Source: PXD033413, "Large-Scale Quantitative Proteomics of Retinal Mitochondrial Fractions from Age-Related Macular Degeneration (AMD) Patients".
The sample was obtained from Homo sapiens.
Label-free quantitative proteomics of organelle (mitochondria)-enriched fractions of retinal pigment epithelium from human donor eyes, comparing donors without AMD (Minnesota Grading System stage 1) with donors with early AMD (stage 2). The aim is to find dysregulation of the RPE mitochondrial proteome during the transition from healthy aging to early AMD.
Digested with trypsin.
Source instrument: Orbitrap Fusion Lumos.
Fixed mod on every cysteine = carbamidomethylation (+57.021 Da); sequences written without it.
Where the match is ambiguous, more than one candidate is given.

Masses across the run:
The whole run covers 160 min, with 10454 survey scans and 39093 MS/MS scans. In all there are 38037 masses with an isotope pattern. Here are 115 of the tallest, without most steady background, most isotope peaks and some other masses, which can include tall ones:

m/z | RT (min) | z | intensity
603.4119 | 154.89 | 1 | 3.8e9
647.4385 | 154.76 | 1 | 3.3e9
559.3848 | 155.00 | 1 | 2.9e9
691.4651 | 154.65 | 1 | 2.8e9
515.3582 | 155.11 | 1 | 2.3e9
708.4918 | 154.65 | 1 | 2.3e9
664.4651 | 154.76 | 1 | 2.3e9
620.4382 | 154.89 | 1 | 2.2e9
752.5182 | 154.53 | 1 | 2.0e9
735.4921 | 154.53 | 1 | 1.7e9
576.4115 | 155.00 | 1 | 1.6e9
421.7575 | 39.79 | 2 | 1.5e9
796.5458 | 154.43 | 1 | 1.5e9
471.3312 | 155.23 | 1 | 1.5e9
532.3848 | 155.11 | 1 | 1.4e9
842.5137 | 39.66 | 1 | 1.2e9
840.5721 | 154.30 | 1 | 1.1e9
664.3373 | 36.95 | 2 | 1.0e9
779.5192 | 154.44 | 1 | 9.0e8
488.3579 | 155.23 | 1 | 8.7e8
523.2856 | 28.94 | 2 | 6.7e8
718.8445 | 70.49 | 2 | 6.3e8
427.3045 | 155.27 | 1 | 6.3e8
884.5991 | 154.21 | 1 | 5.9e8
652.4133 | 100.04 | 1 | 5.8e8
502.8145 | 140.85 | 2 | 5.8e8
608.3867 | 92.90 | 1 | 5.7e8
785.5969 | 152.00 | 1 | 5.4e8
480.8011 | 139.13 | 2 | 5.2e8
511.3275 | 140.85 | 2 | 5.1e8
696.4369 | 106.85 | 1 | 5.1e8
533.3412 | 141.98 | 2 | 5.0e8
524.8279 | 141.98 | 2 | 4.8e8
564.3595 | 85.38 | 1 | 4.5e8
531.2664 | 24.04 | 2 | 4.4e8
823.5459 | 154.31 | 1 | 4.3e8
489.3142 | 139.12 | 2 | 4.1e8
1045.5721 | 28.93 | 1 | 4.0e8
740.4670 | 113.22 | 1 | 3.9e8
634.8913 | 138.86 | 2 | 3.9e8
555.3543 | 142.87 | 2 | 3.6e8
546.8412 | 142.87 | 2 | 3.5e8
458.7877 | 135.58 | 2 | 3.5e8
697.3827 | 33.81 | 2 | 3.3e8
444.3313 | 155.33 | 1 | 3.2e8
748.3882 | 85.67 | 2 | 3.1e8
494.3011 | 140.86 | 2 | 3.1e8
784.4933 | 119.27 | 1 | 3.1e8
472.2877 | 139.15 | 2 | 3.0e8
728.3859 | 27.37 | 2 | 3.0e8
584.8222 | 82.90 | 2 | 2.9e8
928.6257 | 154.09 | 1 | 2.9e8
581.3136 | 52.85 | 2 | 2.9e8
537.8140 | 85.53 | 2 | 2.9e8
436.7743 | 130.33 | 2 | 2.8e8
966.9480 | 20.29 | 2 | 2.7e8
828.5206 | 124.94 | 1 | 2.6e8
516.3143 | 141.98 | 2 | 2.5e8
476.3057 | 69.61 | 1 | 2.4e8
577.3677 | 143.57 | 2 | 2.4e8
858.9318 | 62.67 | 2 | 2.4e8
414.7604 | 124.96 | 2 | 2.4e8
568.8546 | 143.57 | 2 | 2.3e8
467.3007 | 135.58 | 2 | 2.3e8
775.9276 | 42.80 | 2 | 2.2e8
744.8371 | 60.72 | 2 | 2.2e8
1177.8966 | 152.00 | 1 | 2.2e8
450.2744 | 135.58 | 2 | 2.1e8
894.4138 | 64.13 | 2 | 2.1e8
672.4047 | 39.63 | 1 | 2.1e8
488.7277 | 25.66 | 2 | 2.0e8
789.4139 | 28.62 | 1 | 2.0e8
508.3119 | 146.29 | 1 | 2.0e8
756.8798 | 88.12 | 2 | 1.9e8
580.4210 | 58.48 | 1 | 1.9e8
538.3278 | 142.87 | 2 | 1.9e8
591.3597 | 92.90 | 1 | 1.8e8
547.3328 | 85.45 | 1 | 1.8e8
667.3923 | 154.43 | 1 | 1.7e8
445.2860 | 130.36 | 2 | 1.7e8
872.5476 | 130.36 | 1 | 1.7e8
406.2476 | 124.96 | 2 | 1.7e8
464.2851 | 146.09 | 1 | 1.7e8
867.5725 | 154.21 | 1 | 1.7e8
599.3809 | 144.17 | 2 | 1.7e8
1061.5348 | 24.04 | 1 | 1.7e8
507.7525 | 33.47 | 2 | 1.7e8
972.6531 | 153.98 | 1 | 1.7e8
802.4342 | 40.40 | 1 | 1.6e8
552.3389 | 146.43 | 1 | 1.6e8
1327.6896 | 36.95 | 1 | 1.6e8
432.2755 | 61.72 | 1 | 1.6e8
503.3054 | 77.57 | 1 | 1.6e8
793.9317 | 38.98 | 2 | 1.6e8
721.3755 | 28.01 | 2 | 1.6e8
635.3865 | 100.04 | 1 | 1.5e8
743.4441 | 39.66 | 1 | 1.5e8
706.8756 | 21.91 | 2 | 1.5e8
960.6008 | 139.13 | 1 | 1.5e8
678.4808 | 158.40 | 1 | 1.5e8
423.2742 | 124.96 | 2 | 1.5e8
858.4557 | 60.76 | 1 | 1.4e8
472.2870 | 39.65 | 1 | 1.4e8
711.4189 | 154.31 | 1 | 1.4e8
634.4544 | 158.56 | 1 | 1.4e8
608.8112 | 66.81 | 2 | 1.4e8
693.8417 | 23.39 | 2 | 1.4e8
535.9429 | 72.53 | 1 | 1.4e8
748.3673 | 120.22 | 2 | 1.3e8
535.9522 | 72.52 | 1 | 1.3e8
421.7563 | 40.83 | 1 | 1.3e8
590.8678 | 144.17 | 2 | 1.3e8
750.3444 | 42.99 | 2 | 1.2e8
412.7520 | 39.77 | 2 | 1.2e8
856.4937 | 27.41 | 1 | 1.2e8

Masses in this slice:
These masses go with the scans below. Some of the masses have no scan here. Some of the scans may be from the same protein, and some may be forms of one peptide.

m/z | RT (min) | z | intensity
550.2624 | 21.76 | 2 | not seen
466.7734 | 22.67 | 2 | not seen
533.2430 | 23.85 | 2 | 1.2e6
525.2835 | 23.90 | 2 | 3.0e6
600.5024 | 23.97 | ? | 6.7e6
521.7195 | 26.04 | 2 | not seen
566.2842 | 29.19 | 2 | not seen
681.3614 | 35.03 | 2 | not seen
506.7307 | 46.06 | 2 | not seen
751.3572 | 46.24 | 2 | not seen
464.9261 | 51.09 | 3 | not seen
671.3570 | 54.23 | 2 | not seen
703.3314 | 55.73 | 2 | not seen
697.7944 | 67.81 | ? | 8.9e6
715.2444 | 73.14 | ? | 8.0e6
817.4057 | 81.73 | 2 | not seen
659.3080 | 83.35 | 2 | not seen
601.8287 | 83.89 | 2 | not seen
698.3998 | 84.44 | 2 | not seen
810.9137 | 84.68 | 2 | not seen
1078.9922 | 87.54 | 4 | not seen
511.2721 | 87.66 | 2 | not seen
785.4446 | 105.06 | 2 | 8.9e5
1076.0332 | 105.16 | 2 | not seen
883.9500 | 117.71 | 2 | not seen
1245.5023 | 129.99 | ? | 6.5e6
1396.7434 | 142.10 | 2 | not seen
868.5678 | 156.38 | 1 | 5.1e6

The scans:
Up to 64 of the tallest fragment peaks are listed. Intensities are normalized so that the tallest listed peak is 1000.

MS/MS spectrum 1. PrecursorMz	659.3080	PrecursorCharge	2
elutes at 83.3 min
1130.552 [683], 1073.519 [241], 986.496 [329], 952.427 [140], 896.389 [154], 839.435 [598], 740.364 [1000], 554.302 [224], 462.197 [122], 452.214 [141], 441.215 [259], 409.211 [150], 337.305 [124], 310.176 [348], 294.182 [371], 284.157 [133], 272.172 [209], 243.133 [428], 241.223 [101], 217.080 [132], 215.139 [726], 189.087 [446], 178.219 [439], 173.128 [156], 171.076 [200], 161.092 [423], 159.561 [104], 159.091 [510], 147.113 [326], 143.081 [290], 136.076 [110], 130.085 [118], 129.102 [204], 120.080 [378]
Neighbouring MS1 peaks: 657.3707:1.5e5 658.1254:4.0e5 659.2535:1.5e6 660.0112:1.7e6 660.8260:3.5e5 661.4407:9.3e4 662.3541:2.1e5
Ion assignments: no ion series assigned
Top hit: unassigned
Several fragments fit a peptide of similar m/z: STGSFVGELMYK/2 at m/z 659.82, with y1 = 147.11, b2 = 189.09, y2 = 310.18, y3 = 441.22, y4 = 554.30, y6 = 740.36, y7 = 839.44, y8 = 986.50, y10 = 1130.55

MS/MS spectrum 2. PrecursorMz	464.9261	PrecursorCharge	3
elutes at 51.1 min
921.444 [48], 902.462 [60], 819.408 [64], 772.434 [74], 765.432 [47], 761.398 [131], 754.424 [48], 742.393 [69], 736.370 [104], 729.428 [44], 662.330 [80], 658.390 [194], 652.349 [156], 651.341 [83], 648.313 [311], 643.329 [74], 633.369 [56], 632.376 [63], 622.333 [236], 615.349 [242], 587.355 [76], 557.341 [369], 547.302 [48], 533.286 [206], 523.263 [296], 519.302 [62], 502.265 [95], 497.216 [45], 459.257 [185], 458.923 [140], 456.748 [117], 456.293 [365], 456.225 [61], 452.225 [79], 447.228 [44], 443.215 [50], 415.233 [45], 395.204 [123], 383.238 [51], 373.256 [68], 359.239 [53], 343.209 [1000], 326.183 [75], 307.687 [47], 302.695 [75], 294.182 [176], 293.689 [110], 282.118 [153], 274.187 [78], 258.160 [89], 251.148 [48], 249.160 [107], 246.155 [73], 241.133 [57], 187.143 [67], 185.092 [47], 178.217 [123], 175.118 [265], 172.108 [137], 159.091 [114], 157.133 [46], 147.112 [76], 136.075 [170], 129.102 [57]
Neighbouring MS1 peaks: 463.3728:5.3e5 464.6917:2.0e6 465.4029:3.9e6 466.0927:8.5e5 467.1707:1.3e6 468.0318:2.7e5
Ion assignments: no ion series assigned
Top hit: unidentified
Several fragments fit a peptide of similar m/z: SGHLQVNTTLPAR/3 at m/z 465.26, with y1 = 175.12, y2 = 246.16, b3 = 282.12, y3 = 343.21, b4 = 395.20, y4 = 456.29, b5 = 523.26, y5 = 557.34, b6 = 622.33, y6 = 658.39, b7 = 736.37, y7 = 772.43

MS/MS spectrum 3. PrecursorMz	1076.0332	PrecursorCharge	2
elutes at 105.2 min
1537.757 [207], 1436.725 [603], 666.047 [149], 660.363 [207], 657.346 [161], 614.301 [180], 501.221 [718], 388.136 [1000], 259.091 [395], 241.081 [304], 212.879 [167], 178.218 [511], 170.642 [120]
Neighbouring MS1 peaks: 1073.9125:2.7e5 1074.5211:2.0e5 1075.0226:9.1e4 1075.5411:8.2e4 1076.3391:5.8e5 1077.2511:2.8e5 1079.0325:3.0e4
Ion assignments: b2-H2O = 241.08, b2 = 259.09, b3 = 388.14, b4 = 501.22, b5 = 614.30, y6 = 660.36, y13 = 1436.73, y14 = 1537.76
Top hit: [Acetyl]-SEEIITPVYCTGVSAQVQK
Match confidence: good

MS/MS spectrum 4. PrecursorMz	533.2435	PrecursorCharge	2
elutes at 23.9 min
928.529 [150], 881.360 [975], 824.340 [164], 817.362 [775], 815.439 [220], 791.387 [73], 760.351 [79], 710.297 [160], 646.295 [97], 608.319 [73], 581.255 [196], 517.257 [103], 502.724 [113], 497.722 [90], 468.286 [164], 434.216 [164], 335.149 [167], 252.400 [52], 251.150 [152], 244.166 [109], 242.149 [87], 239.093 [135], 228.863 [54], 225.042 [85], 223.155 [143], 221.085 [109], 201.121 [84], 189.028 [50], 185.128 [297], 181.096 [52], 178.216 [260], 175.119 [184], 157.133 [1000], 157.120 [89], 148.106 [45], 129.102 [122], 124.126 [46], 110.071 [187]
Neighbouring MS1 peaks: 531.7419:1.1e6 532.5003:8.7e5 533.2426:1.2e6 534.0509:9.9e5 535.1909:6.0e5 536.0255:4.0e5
Ion assignments: a2 = 157.13, y1 = 175.12, b2 = 185.13, b3 = 242.15, y2 = 335.15, y3 = 434.22, y8++ = 497.72, y4-CH4SO = 517.26, y4 = 581.26, y5-CH4SO = 646.30, y5 = 710.30, y7-CH4SO = 817.36, y6 = 824.34, y7 = 881.36
Top hit: ALGNEM[Oxidation]VCR
Match confidence: firm

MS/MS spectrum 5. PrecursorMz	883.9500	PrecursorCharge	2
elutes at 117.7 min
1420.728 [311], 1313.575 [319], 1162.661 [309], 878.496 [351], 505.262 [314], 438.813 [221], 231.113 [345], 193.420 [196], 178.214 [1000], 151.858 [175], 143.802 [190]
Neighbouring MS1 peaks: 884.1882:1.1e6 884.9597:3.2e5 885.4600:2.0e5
Ion assignments: y5 = 505.26, y8 = 878.50, y11 = 1162.66, y13 = 1420.73
Top hit: QFAEENGLLFLEASAK
Match confidence: good

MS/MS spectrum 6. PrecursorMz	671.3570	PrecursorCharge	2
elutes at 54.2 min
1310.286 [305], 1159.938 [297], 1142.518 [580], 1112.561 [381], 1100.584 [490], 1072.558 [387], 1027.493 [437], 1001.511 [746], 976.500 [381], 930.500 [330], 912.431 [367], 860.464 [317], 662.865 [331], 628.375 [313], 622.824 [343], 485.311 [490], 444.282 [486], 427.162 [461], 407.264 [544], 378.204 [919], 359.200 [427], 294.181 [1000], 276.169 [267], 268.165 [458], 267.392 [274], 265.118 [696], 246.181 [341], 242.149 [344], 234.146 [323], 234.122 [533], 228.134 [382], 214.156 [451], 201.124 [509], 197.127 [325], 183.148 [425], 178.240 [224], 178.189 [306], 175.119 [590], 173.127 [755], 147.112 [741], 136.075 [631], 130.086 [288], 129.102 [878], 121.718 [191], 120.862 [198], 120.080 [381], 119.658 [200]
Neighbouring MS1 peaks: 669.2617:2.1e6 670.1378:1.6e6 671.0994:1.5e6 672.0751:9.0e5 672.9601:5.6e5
Ion assignments: no ion series assigned
Top hit: unknown

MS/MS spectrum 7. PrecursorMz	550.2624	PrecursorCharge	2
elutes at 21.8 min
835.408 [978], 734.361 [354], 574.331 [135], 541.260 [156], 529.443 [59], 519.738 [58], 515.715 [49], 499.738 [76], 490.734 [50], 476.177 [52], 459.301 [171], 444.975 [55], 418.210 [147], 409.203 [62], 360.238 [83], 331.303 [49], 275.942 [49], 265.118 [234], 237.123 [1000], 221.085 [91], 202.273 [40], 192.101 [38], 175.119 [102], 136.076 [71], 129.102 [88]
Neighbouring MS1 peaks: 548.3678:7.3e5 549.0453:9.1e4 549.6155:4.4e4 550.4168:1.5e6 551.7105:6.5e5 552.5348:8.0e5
Ion assignments: imm. Y = 136.08, y1 = 175.12, a2 = 237.12, b2 = 265.12, y3 = 360.24, y7-H2O++ = 409.20, y7++ = 418.21, y4 = 459.30, y8-H2O++ = 490.73, y8++ = 499.74, parent-H2O++ = 541.26, y5 = 574.33, y6 = 734.36, y7 = 835.41
Top hit: TYTCDVGKR
Match confidence: firm

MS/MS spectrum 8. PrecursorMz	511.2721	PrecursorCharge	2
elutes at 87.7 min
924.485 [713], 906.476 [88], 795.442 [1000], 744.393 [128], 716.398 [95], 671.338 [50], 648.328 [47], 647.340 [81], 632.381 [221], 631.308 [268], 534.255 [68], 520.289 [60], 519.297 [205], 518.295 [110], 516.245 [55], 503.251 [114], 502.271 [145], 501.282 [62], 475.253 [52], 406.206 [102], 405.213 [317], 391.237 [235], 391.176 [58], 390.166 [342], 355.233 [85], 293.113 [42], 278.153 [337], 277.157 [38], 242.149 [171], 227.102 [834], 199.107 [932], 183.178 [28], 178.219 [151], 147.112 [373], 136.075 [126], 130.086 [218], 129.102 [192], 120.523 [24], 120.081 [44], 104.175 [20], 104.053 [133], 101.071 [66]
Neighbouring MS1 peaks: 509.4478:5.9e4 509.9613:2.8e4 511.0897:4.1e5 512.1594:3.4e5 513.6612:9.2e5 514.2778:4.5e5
Ion assignments: imm. Q = 101.07, imm. M = 104.05, y1-H2O = 129.10, y1-NH3 = 130.09, imm. Y = 136.08, y1 = 147.11, a2 = 199.11, b2 = 227.10, internal LQ = 242.15, internal YL = 277.16, y2 = 278.15, internal EY = 293.11, internal LQL = 355.23, b3 = 390.17, y3 = 391.24, internal YLQ = 405.21, a4 = 475.25, y4-H2O = 501.28, parent-H2O++ = 502.27, b4 = 503.25, internal YLQL = 518.30, y4 = 519.30, internal EYLQ = 534.26, b5 = 631.31, y5 = 632.38, a6 = 716.40, b6 = 744.39, y6 = 795.44, y7-H2O = 906.48, y7 = 924.49
Top hit: PEYLQLMK
Match confidence: firm

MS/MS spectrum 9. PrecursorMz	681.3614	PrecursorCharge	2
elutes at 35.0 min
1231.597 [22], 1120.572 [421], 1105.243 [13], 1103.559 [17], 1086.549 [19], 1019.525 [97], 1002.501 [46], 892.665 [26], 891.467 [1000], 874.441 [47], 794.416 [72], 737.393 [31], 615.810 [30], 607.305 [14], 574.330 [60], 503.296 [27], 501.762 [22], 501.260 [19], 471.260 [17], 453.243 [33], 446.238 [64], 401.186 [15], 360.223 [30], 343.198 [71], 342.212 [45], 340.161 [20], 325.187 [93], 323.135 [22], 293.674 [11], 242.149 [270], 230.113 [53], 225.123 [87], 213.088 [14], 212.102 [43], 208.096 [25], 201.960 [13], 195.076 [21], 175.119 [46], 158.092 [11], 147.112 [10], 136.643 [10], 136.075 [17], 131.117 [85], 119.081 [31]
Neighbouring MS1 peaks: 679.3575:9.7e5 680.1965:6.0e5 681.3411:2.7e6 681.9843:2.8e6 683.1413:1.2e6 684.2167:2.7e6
Ion assignments: imm. Y = 136.08, y1-NH3 = 158.09, y1 = 175.12, internal QT-H2O = 212.10, b2-NH3 = 225.12, internal QT = 230.11, b2 = 242.15, b3-H2O = 325.19, b3 = 343.20, y8++ = 446.24, b4-H2O = 453.24, b4 = 471.26, y9-H2O++ = 501.26, y9-H2O++ 13C = 501.76, y4 = 503.30, y5 = 574.33, y11-H2O++ = 615.81, y6 = 737.39, y7 = 794.42, y8-NH3 = 874.44, y8 = 891.47, y9-NH3 = 1002.50, y9 = 1019.53, y10 = 1120.57, y11-NH3 = 1231.60
Top hit: IQTQPGYANTLR
Match confidence: firm

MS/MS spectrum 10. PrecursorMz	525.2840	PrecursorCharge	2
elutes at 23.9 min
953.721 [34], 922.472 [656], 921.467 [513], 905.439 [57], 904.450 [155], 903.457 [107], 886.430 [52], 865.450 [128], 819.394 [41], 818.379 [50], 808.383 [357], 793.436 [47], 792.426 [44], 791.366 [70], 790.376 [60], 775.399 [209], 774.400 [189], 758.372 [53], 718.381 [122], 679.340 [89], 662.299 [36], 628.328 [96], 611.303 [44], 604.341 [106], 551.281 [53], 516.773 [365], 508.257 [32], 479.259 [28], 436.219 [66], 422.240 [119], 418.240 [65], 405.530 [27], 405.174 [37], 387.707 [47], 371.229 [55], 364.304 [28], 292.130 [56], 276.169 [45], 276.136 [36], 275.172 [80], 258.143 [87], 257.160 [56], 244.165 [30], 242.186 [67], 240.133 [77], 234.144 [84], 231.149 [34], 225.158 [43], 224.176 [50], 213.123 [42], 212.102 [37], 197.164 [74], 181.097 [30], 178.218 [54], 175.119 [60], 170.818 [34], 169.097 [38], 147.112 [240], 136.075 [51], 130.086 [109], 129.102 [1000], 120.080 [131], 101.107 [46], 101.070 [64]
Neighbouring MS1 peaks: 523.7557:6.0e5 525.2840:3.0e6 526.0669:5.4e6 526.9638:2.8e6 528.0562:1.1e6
Ion assignments: imm. Q = 101.07, a1 = 101.11, imm. F = 120.08, y1-H2O = 129.10, y1-NH3 = 130.09, y1 = 147.11, b2-H2O = 224.18, b2-NH3 = 225.16, b2 = 242.19, y2-H2O = 257.16, y2-NH3 = 258.14, y2 = 275.17, internal FQ = 276.14, b3 = 371.23, internal QEF = 405.17, y3 = 422.24, parent-NH3++ = 516.77, y4 = 551.28, b5-NH3 = 611.30, b5 = 628.33, y5 = 679.34, b6-NH3 = 758.37, b6 = 775.40, y6-H2O = 790.38, y6 = 808.38, b7-NH3 = 886.43, b7 = 903.46, y7 = 921.47
Top hit: KLEQEFQK
Match confidence: firm
Probable co-eluting peptide: KGFNSVATAR/2 at m/z 525.79, with y1 = 175.12, y4 = 418.24, y6 = 604.34, y7 = 718.38, y8 = 865.45, y9 = 922.47

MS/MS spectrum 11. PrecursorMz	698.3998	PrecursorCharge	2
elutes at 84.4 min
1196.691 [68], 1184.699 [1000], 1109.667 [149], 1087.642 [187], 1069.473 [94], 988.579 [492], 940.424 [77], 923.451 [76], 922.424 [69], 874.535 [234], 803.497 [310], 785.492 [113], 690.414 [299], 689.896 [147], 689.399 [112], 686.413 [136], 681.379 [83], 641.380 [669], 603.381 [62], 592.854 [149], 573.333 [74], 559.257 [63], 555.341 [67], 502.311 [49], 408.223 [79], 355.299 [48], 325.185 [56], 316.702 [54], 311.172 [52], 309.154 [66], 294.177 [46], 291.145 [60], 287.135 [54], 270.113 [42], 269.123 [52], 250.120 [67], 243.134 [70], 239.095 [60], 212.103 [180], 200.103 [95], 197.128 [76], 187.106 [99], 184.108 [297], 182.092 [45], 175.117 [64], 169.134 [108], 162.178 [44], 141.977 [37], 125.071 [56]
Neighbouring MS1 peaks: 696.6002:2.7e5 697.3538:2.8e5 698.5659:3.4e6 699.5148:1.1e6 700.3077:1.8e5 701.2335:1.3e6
Ion assignments: internal PV-CO = 169.13, y1 = 175.12, a2 = 184.11, internal PV = 197.13, b2 = 212.10, b3-H2O = 291.15, b3 = 309.15, internal PVN = 311.17, b4 = 408.22, y11++ = 592.85, y5 = 603.38, y12++ = 641.38, parent-H2O++ = 689.40, parent-H2O++ 13C = 689.90, y6 = 690.41, y7-H2O = 785.49, y7 = 803.50, y8 = 874.54, y9 = 988.58, y10 = 1087.64, y11 = 1184.70
Top hit: NPPVNAISTTLLR
Match confidence: firm

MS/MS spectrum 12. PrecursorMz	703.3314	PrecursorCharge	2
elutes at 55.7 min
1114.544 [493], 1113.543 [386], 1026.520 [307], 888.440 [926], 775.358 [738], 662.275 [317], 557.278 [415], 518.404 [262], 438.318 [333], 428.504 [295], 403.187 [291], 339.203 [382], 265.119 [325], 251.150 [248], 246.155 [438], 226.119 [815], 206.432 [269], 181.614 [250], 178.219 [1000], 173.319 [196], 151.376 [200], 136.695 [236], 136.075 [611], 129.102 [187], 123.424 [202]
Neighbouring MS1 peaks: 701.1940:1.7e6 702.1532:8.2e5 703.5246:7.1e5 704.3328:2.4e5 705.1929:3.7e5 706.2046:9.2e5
Ion assignments: imm. Y = 136.08, internal PQ = 226.12, y2 = 246.16, a2 = 265.12, internal PQL = 339.20, y10++ = 557.28, y6 = 662.28, y7 = 775.36, y8 = 888.44, y10 = 1113.54, y10 13C = 1114.54
Top hit: YEPQLLADDDAR
Match confidence: good

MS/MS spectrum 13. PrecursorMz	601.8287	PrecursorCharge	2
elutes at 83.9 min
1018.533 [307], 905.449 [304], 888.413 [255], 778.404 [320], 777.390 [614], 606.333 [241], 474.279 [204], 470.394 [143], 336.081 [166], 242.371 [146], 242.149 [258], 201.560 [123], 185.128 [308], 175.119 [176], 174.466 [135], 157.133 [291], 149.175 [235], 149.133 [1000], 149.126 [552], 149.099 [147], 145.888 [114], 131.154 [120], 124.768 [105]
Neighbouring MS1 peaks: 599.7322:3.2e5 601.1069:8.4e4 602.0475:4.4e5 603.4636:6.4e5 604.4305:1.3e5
Ion assignments: a2 = 157.13, y1 = 175.12, b2 = 185.13, y3 = 474.28, y6 = 777.39, y7 = 905.45, y8 = 1018.53
Top hit: LALQTSDWIR
Match confidence: firm

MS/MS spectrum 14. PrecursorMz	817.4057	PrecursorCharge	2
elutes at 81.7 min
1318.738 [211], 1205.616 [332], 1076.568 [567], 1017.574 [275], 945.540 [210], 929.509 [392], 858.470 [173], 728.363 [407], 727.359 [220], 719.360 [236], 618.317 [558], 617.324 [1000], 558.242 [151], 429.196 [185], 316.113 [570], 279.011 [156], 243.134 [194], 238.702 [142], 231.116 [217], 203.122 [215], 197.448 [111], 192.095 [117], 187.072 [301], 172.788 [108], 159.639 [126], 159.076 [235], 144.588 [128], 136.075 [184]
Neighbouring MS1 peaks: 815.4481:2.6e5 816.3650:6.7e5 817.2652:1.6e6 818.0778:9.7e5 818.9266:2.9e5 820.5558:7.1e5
Ion assignments: a2 = 159.08, b2 = 187.07, internal EL = 243.13, b3 = 316.11, b4 = 429.20, b5 = 558.24, y6 = 617.32, y7-NH3 = 728.36, y8 = 858.47, y9 = 929.51, y10 = 1076.57, y11 = 1205.62
Top hit: DAELEFAIQPNTTGK
Match confidence: firm

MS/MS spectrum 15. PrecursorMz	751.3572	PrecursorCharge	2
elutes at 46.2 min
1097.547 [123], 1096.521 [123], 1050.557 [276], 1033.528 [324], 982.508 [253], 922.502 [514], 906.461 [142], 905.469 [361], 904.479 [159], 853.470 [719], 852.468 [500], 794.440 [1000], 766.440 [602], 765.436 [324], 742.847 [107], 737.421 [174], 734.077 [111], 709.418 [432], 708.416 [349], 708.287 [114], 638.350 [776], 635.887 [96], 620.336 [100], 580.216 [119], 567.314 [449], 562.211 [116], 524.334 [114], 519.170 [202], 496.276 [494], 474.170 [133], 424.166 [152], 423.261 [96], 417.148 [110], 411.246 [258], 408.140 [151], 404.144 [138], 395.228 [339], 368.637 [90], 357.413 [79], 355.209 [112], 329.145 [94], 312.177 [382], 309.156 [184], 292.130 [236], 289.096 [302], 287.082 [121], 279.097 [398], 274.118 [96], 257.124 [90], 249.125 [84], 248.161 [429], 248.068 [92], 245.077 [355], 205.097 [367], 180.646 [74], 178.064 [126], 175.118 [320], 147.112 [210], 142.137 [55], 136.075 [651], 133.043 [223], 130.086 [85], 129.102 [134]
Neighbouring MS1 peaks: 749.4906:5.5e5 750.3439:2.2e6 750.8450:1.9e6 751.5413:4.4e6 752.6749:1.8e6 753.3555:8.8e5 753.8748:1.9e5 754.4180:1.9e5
Ion assignments: y1-H2O = 129.10, y1-NH3 = 130.09, imm. C(cam) = 133.04, y1 = 147.11, b2 = 205.10, internal SC = 248.07, y2 = 248.16, internal TF = 249.13, internal QQ = 257.12, b3-H2O = 274.12, internal CQ = 289.10, b3 = 292.13, y3 = 395.23, y4 = 496.28, b5-H2O = 562.21, y5 = 567.31, b5 = 580.22, y6-H2O = 620.34, y6 = 638.35, y7 = 737.42, parent-NH3++ = 742.85, y8 = 794.44, y9-H2O = 904.48, y9-NH3 = 905.47, y9 = 922.50, y10-NH3 = 1033.53, y10 = 1050.56
Top hit: FGSCQQGVAATFTK
Match confidence: firm

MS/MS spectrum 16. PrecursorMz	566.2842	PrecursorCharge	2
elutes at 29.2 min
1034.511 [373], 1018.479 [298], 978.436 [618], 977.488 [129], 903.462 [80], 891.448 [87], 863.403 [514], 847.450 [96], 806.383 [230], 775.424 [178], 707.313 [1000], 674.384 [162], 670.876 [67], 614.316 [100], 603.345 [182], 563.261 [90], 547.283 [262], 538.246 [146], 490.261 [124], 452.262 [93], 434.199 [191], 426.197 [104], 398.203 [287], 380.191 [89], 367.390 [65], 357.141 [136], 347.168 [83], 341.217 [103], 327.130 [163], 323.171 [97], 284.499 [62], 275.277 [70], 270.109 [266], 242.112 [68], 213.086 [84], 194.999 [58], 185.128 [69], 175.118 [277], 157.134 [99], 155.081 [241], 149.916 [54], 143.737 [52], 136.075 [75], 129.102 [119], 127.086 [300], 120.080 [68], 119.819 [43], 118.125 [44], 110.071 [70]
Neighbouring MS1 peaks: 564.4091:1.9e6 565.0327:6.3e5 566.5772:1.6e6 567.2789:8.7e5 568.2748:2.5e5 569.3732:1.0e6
Ion assignments: a2 = 127.09, b2 = 155.08, y1 = 175.12, b3 = 242.11, b4 = 357.14, y4 = 490.26, y5 = 603.35, y6 = 674.38, y7 = 775.42, y9 = 977.49, y10 = 1034.51
Top hit: PGSDTALTVDR
Match confidence: firm

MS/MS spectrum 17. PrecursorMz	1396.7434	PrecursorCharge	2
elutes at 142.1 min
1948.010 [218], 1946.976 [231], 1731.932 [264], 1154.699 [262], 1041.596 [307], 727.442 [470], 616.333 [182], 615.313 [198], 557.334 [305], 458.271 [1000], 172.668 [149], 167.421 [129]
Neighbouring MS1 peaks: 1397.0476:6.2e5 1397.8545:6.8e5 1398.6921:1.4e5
Ion assignments: y4 = 458.27, y5 = 557.33, b6-NH3 = 615.31, y7 = 727.44, y10 = 1041.60, y11 = 1154.70, y18 = 1946.98
Top hit: FGLNTVLTTDNSDLFINSIGIVPSVR
Match confidence: tentative

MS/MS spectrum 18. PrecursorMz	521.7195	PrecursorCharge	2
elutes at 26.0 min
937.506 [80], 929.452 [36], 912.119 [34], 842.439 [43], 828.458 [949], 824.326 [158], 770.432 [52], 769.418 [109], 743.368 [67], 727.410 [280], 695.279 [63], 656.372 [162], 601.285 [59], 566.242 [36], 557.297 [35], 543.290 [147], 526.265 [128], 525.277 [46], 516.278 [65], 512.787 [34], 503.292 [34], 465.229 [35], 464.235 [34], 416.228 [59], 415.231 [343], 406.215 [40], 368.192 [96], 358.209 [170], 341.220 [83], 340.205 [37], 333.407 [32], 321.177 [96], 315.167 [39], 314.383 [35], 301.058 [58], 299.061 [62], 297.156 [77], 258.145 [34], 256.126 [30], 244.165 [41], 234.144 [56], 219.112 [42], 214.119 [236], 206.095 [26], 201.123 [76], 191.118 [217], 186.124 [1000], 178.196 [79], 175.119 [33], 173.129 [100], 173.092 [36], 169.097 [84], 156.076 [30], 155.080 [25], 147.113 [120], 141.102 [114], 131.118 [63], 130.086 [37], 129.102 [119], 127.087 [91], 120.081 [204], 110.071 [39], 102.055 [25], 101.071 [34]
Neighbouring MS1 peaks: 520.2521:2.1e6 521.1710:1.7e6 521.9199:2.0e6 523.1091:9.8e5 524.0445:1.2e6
Ion assignments: imm. Q = 101.07, imm. E = 102.06, imm. F = 120.08, y1-H2O = 129.10, y1-NH3 = 130.09, y1 = 147.11, a2 = 191.12, b2 = 219.11, y2-NH3 = 258.15, y3 = 406.22, y4 = 566.24, y5 = 695.28, y6 = 824.33
Top hit: AFEECMQK
Match confidence: good

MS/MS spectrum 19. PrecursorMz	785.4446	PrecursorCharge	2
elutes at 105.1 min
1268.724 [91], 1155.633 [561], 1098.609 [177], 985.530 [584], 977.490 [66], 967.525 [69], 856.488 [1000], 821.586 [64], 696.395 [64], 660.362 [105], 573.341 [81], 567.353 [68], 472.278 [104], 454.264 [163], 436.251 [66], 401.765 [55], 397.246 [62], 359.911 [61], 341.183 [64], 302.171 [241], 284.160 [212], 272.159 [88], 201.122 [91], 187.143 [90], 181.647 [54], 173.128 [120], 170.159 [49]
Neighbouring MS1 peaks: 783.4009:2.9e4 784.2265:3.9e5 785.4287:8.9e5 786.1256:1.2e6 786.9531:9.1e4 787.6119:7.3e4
Ion assignments: a2 = 173.13, b2 = 201.12, internal TLG = 272.16, b3-H2O = 284.16, b3 = 302.17, b4-H2O = 397.25, b5-H2O = 454.26, b5 = 472.28, b6-H2O = 567.35, y5 = 573.34, y6 = 660.36, b7-H2O = 696.40, y8 = 856.49, y9-H2O = 967.53, y9 = 985.53, y10 = 1098.61, y11 = 1155.63, y12 = 1268.72
Top hit: SLTLGIEPVSPTSLR
Match confidence: firm

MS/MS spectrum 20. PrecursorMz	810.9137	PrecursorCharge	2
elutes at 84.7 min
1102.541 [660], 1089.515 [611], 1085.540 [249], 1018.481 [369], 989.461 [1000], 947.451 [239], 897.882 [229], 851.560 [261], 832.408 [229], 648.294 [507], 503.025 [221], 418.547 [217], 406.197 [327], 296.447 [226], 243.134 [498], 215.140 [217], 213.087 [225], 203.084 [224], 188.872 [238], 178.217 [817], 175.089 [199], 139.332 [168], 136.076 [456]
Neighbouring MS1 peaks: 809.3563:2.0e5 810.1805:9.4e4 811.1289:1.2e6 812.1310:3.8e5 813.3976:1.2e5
Ion assignments: imm. Y = 136.08, a2 = 215.14, b2 = 243.13, b3 = 406.20, y9 = 989.46, y10-NH3 = 1085.54, y10 = 1102.54
Top hit: ELYLIGNLNSENNK
Match confidence: good

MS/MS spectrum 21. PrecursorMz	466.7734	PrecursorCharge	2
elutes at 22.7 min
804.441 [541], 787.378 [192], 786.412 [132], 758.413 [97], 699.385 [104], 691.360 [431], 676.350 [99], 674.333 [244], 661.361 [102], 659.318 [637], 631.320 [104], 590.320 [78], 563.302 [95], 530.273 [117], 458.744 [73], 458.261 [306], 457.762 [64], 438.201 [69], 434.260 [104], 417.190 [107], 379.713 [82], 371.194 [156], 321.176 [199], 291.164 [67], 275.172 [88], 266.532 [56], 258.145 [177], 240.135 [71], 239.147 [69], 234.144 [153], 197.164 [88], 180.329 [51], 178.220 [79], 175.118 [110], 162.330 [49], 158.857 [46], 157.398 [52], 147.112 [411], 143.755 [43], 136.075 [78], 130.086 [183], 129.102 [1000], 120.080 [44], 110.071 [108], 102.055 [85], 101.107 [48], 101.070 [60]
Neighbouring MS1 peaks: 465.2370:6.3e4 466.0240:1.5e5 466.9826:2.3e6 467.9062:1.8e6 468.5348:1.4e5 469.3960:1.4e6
Ion assignments: imm. Q = 101.07, a1 = 101.11, imm. E = 102.06, y1-H2O = 129.10, y1-NH3 = 130.09, y1 = 147.11, y2 = 234.14, y3 = 321.18, internal LQE = 371.19, y4 = 434.26, parent-NH3++ = 458.26, y5 = 563.30, y6-NH3 = 674.33, y6 = 691.36, y7 = 804.44
Top hit: KLQELSSK
Match confidence: firm

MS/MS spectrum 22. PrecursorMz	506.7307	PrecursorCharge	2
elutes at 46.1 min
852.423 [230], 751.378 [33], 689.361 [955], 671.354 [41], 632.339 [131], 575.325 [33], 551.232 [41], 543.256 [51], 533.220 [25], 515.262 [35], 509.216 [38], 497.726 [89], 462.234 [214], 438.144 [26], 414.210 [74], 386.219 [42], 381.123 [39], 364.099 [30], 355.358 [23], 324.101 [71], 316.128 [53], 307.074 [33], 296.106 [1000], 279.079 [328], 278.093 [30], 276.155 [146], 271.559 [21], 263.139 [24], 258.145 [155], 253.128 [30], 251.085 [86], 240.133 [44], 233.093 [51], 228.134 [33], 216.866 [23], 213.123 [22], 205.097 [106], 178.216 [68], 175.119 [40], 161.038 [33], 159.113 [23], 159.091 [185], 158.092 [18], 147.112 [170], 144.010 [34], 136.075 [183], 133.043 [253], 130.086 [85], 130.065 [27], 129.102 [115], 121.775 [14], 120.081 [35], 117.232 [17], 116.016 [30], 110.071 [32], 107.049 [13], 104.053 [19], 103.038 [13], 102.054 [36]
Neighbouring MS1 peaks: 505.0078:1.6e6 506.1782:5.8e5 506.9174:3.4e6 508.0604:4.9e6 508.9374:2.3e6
Ion assignments: imm. E = 102.05, y1-H2O = 129.10, y1-NH3 = 130.09, a1 = 133.04, imm. Y = 136.08, y1 = 147.11, imm. W = 159.09, internal GGL = 228.13, y2-H2O = 258.15, y2 = 276.16, a2 = 296.11, internal WE = 316.13, b2 = 324.10, b3 = 381.12, internal GGLW = 414.21, b4 = 438.14, y3 = 462.23, parent-H2O++ = 497.73, b5-H2O = 533.22, b5 = 551.23, y5 = 632.34, y6-H2O = 671.35, y6 = 689.36, y7 = 852.42
Top hit: CYGGLWEK
Match confidence: firm

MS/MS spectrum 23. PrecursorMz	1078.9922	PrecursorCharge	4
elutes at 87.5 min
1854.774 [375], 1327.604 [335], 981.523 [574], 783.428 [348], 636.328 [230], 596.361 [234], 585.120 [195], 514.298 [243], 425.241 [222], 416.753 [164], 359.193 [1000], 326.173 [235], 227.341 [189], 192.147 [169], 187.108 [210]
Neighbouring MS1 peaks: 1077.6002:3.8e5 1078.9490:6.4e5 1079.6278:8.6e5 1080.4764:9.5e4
Ion assignments: no ion series assigned
Top hit: unidentified

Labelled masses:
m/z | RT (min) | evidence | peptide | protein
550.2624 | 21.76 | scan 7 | TYTCDVGKR | RDH10
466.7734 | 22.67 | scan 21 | KLQELSSK | FASN
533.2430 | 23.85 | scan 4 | ALGNEM[Oxidation]VCR | RGR
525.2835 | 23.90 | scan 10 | KLEQEFQK | TEX2
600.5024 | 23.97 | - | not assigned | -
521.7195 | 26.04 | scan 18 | AFEECMQK | ENTPD3
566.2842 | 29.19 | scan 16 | PGSDTALTVDR | TMCC3
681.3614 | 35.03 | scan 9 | IQTQPGYANTLR | SLC25A3
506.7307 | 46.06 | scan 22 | CYGGLWEK | INPP5K
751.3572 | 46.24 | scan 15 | FGSCQQGVAATFTK | ITGA6
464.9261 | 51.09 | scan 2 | not assigned | -
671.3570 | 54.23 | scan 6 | not assigned | -
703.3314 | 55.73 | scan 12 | YEPQLLADDDAR | C1orf43
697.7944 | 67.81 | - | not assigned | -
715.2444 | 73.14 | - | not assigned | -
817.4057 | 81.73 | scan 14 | DAELEFAIQPNTTGK | EZR (or a close relative)
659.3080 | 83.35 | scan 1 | not assigned | -
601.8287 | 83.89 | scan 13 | LALQTSDWIR | NMNAT3
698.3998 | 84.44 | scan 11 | NPPVNAISTTLLR | EHHADH
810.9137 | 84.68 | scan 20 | ELYLIGNLNSENNK | LRRC8D
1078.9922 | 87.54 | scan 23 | not assigned | -
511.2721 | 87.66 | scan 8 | PEYLQLMK | ERLIN2
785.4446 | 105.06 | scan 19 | SLTLGIEPVSPTSLR | VASN
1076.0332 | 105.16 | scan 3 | [Acetyl]-SEEIITPVYCTGVSAQVQK | CAPN1
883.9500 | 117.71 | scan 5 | QFAEENGLLFLEASAK | RAB14
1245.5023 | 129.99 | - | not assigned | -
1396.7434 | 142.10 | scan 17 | FGLNTVLTTDNSDLFINSIGIVPSVR (uncertain) | PCYOX1, if the peptide is right
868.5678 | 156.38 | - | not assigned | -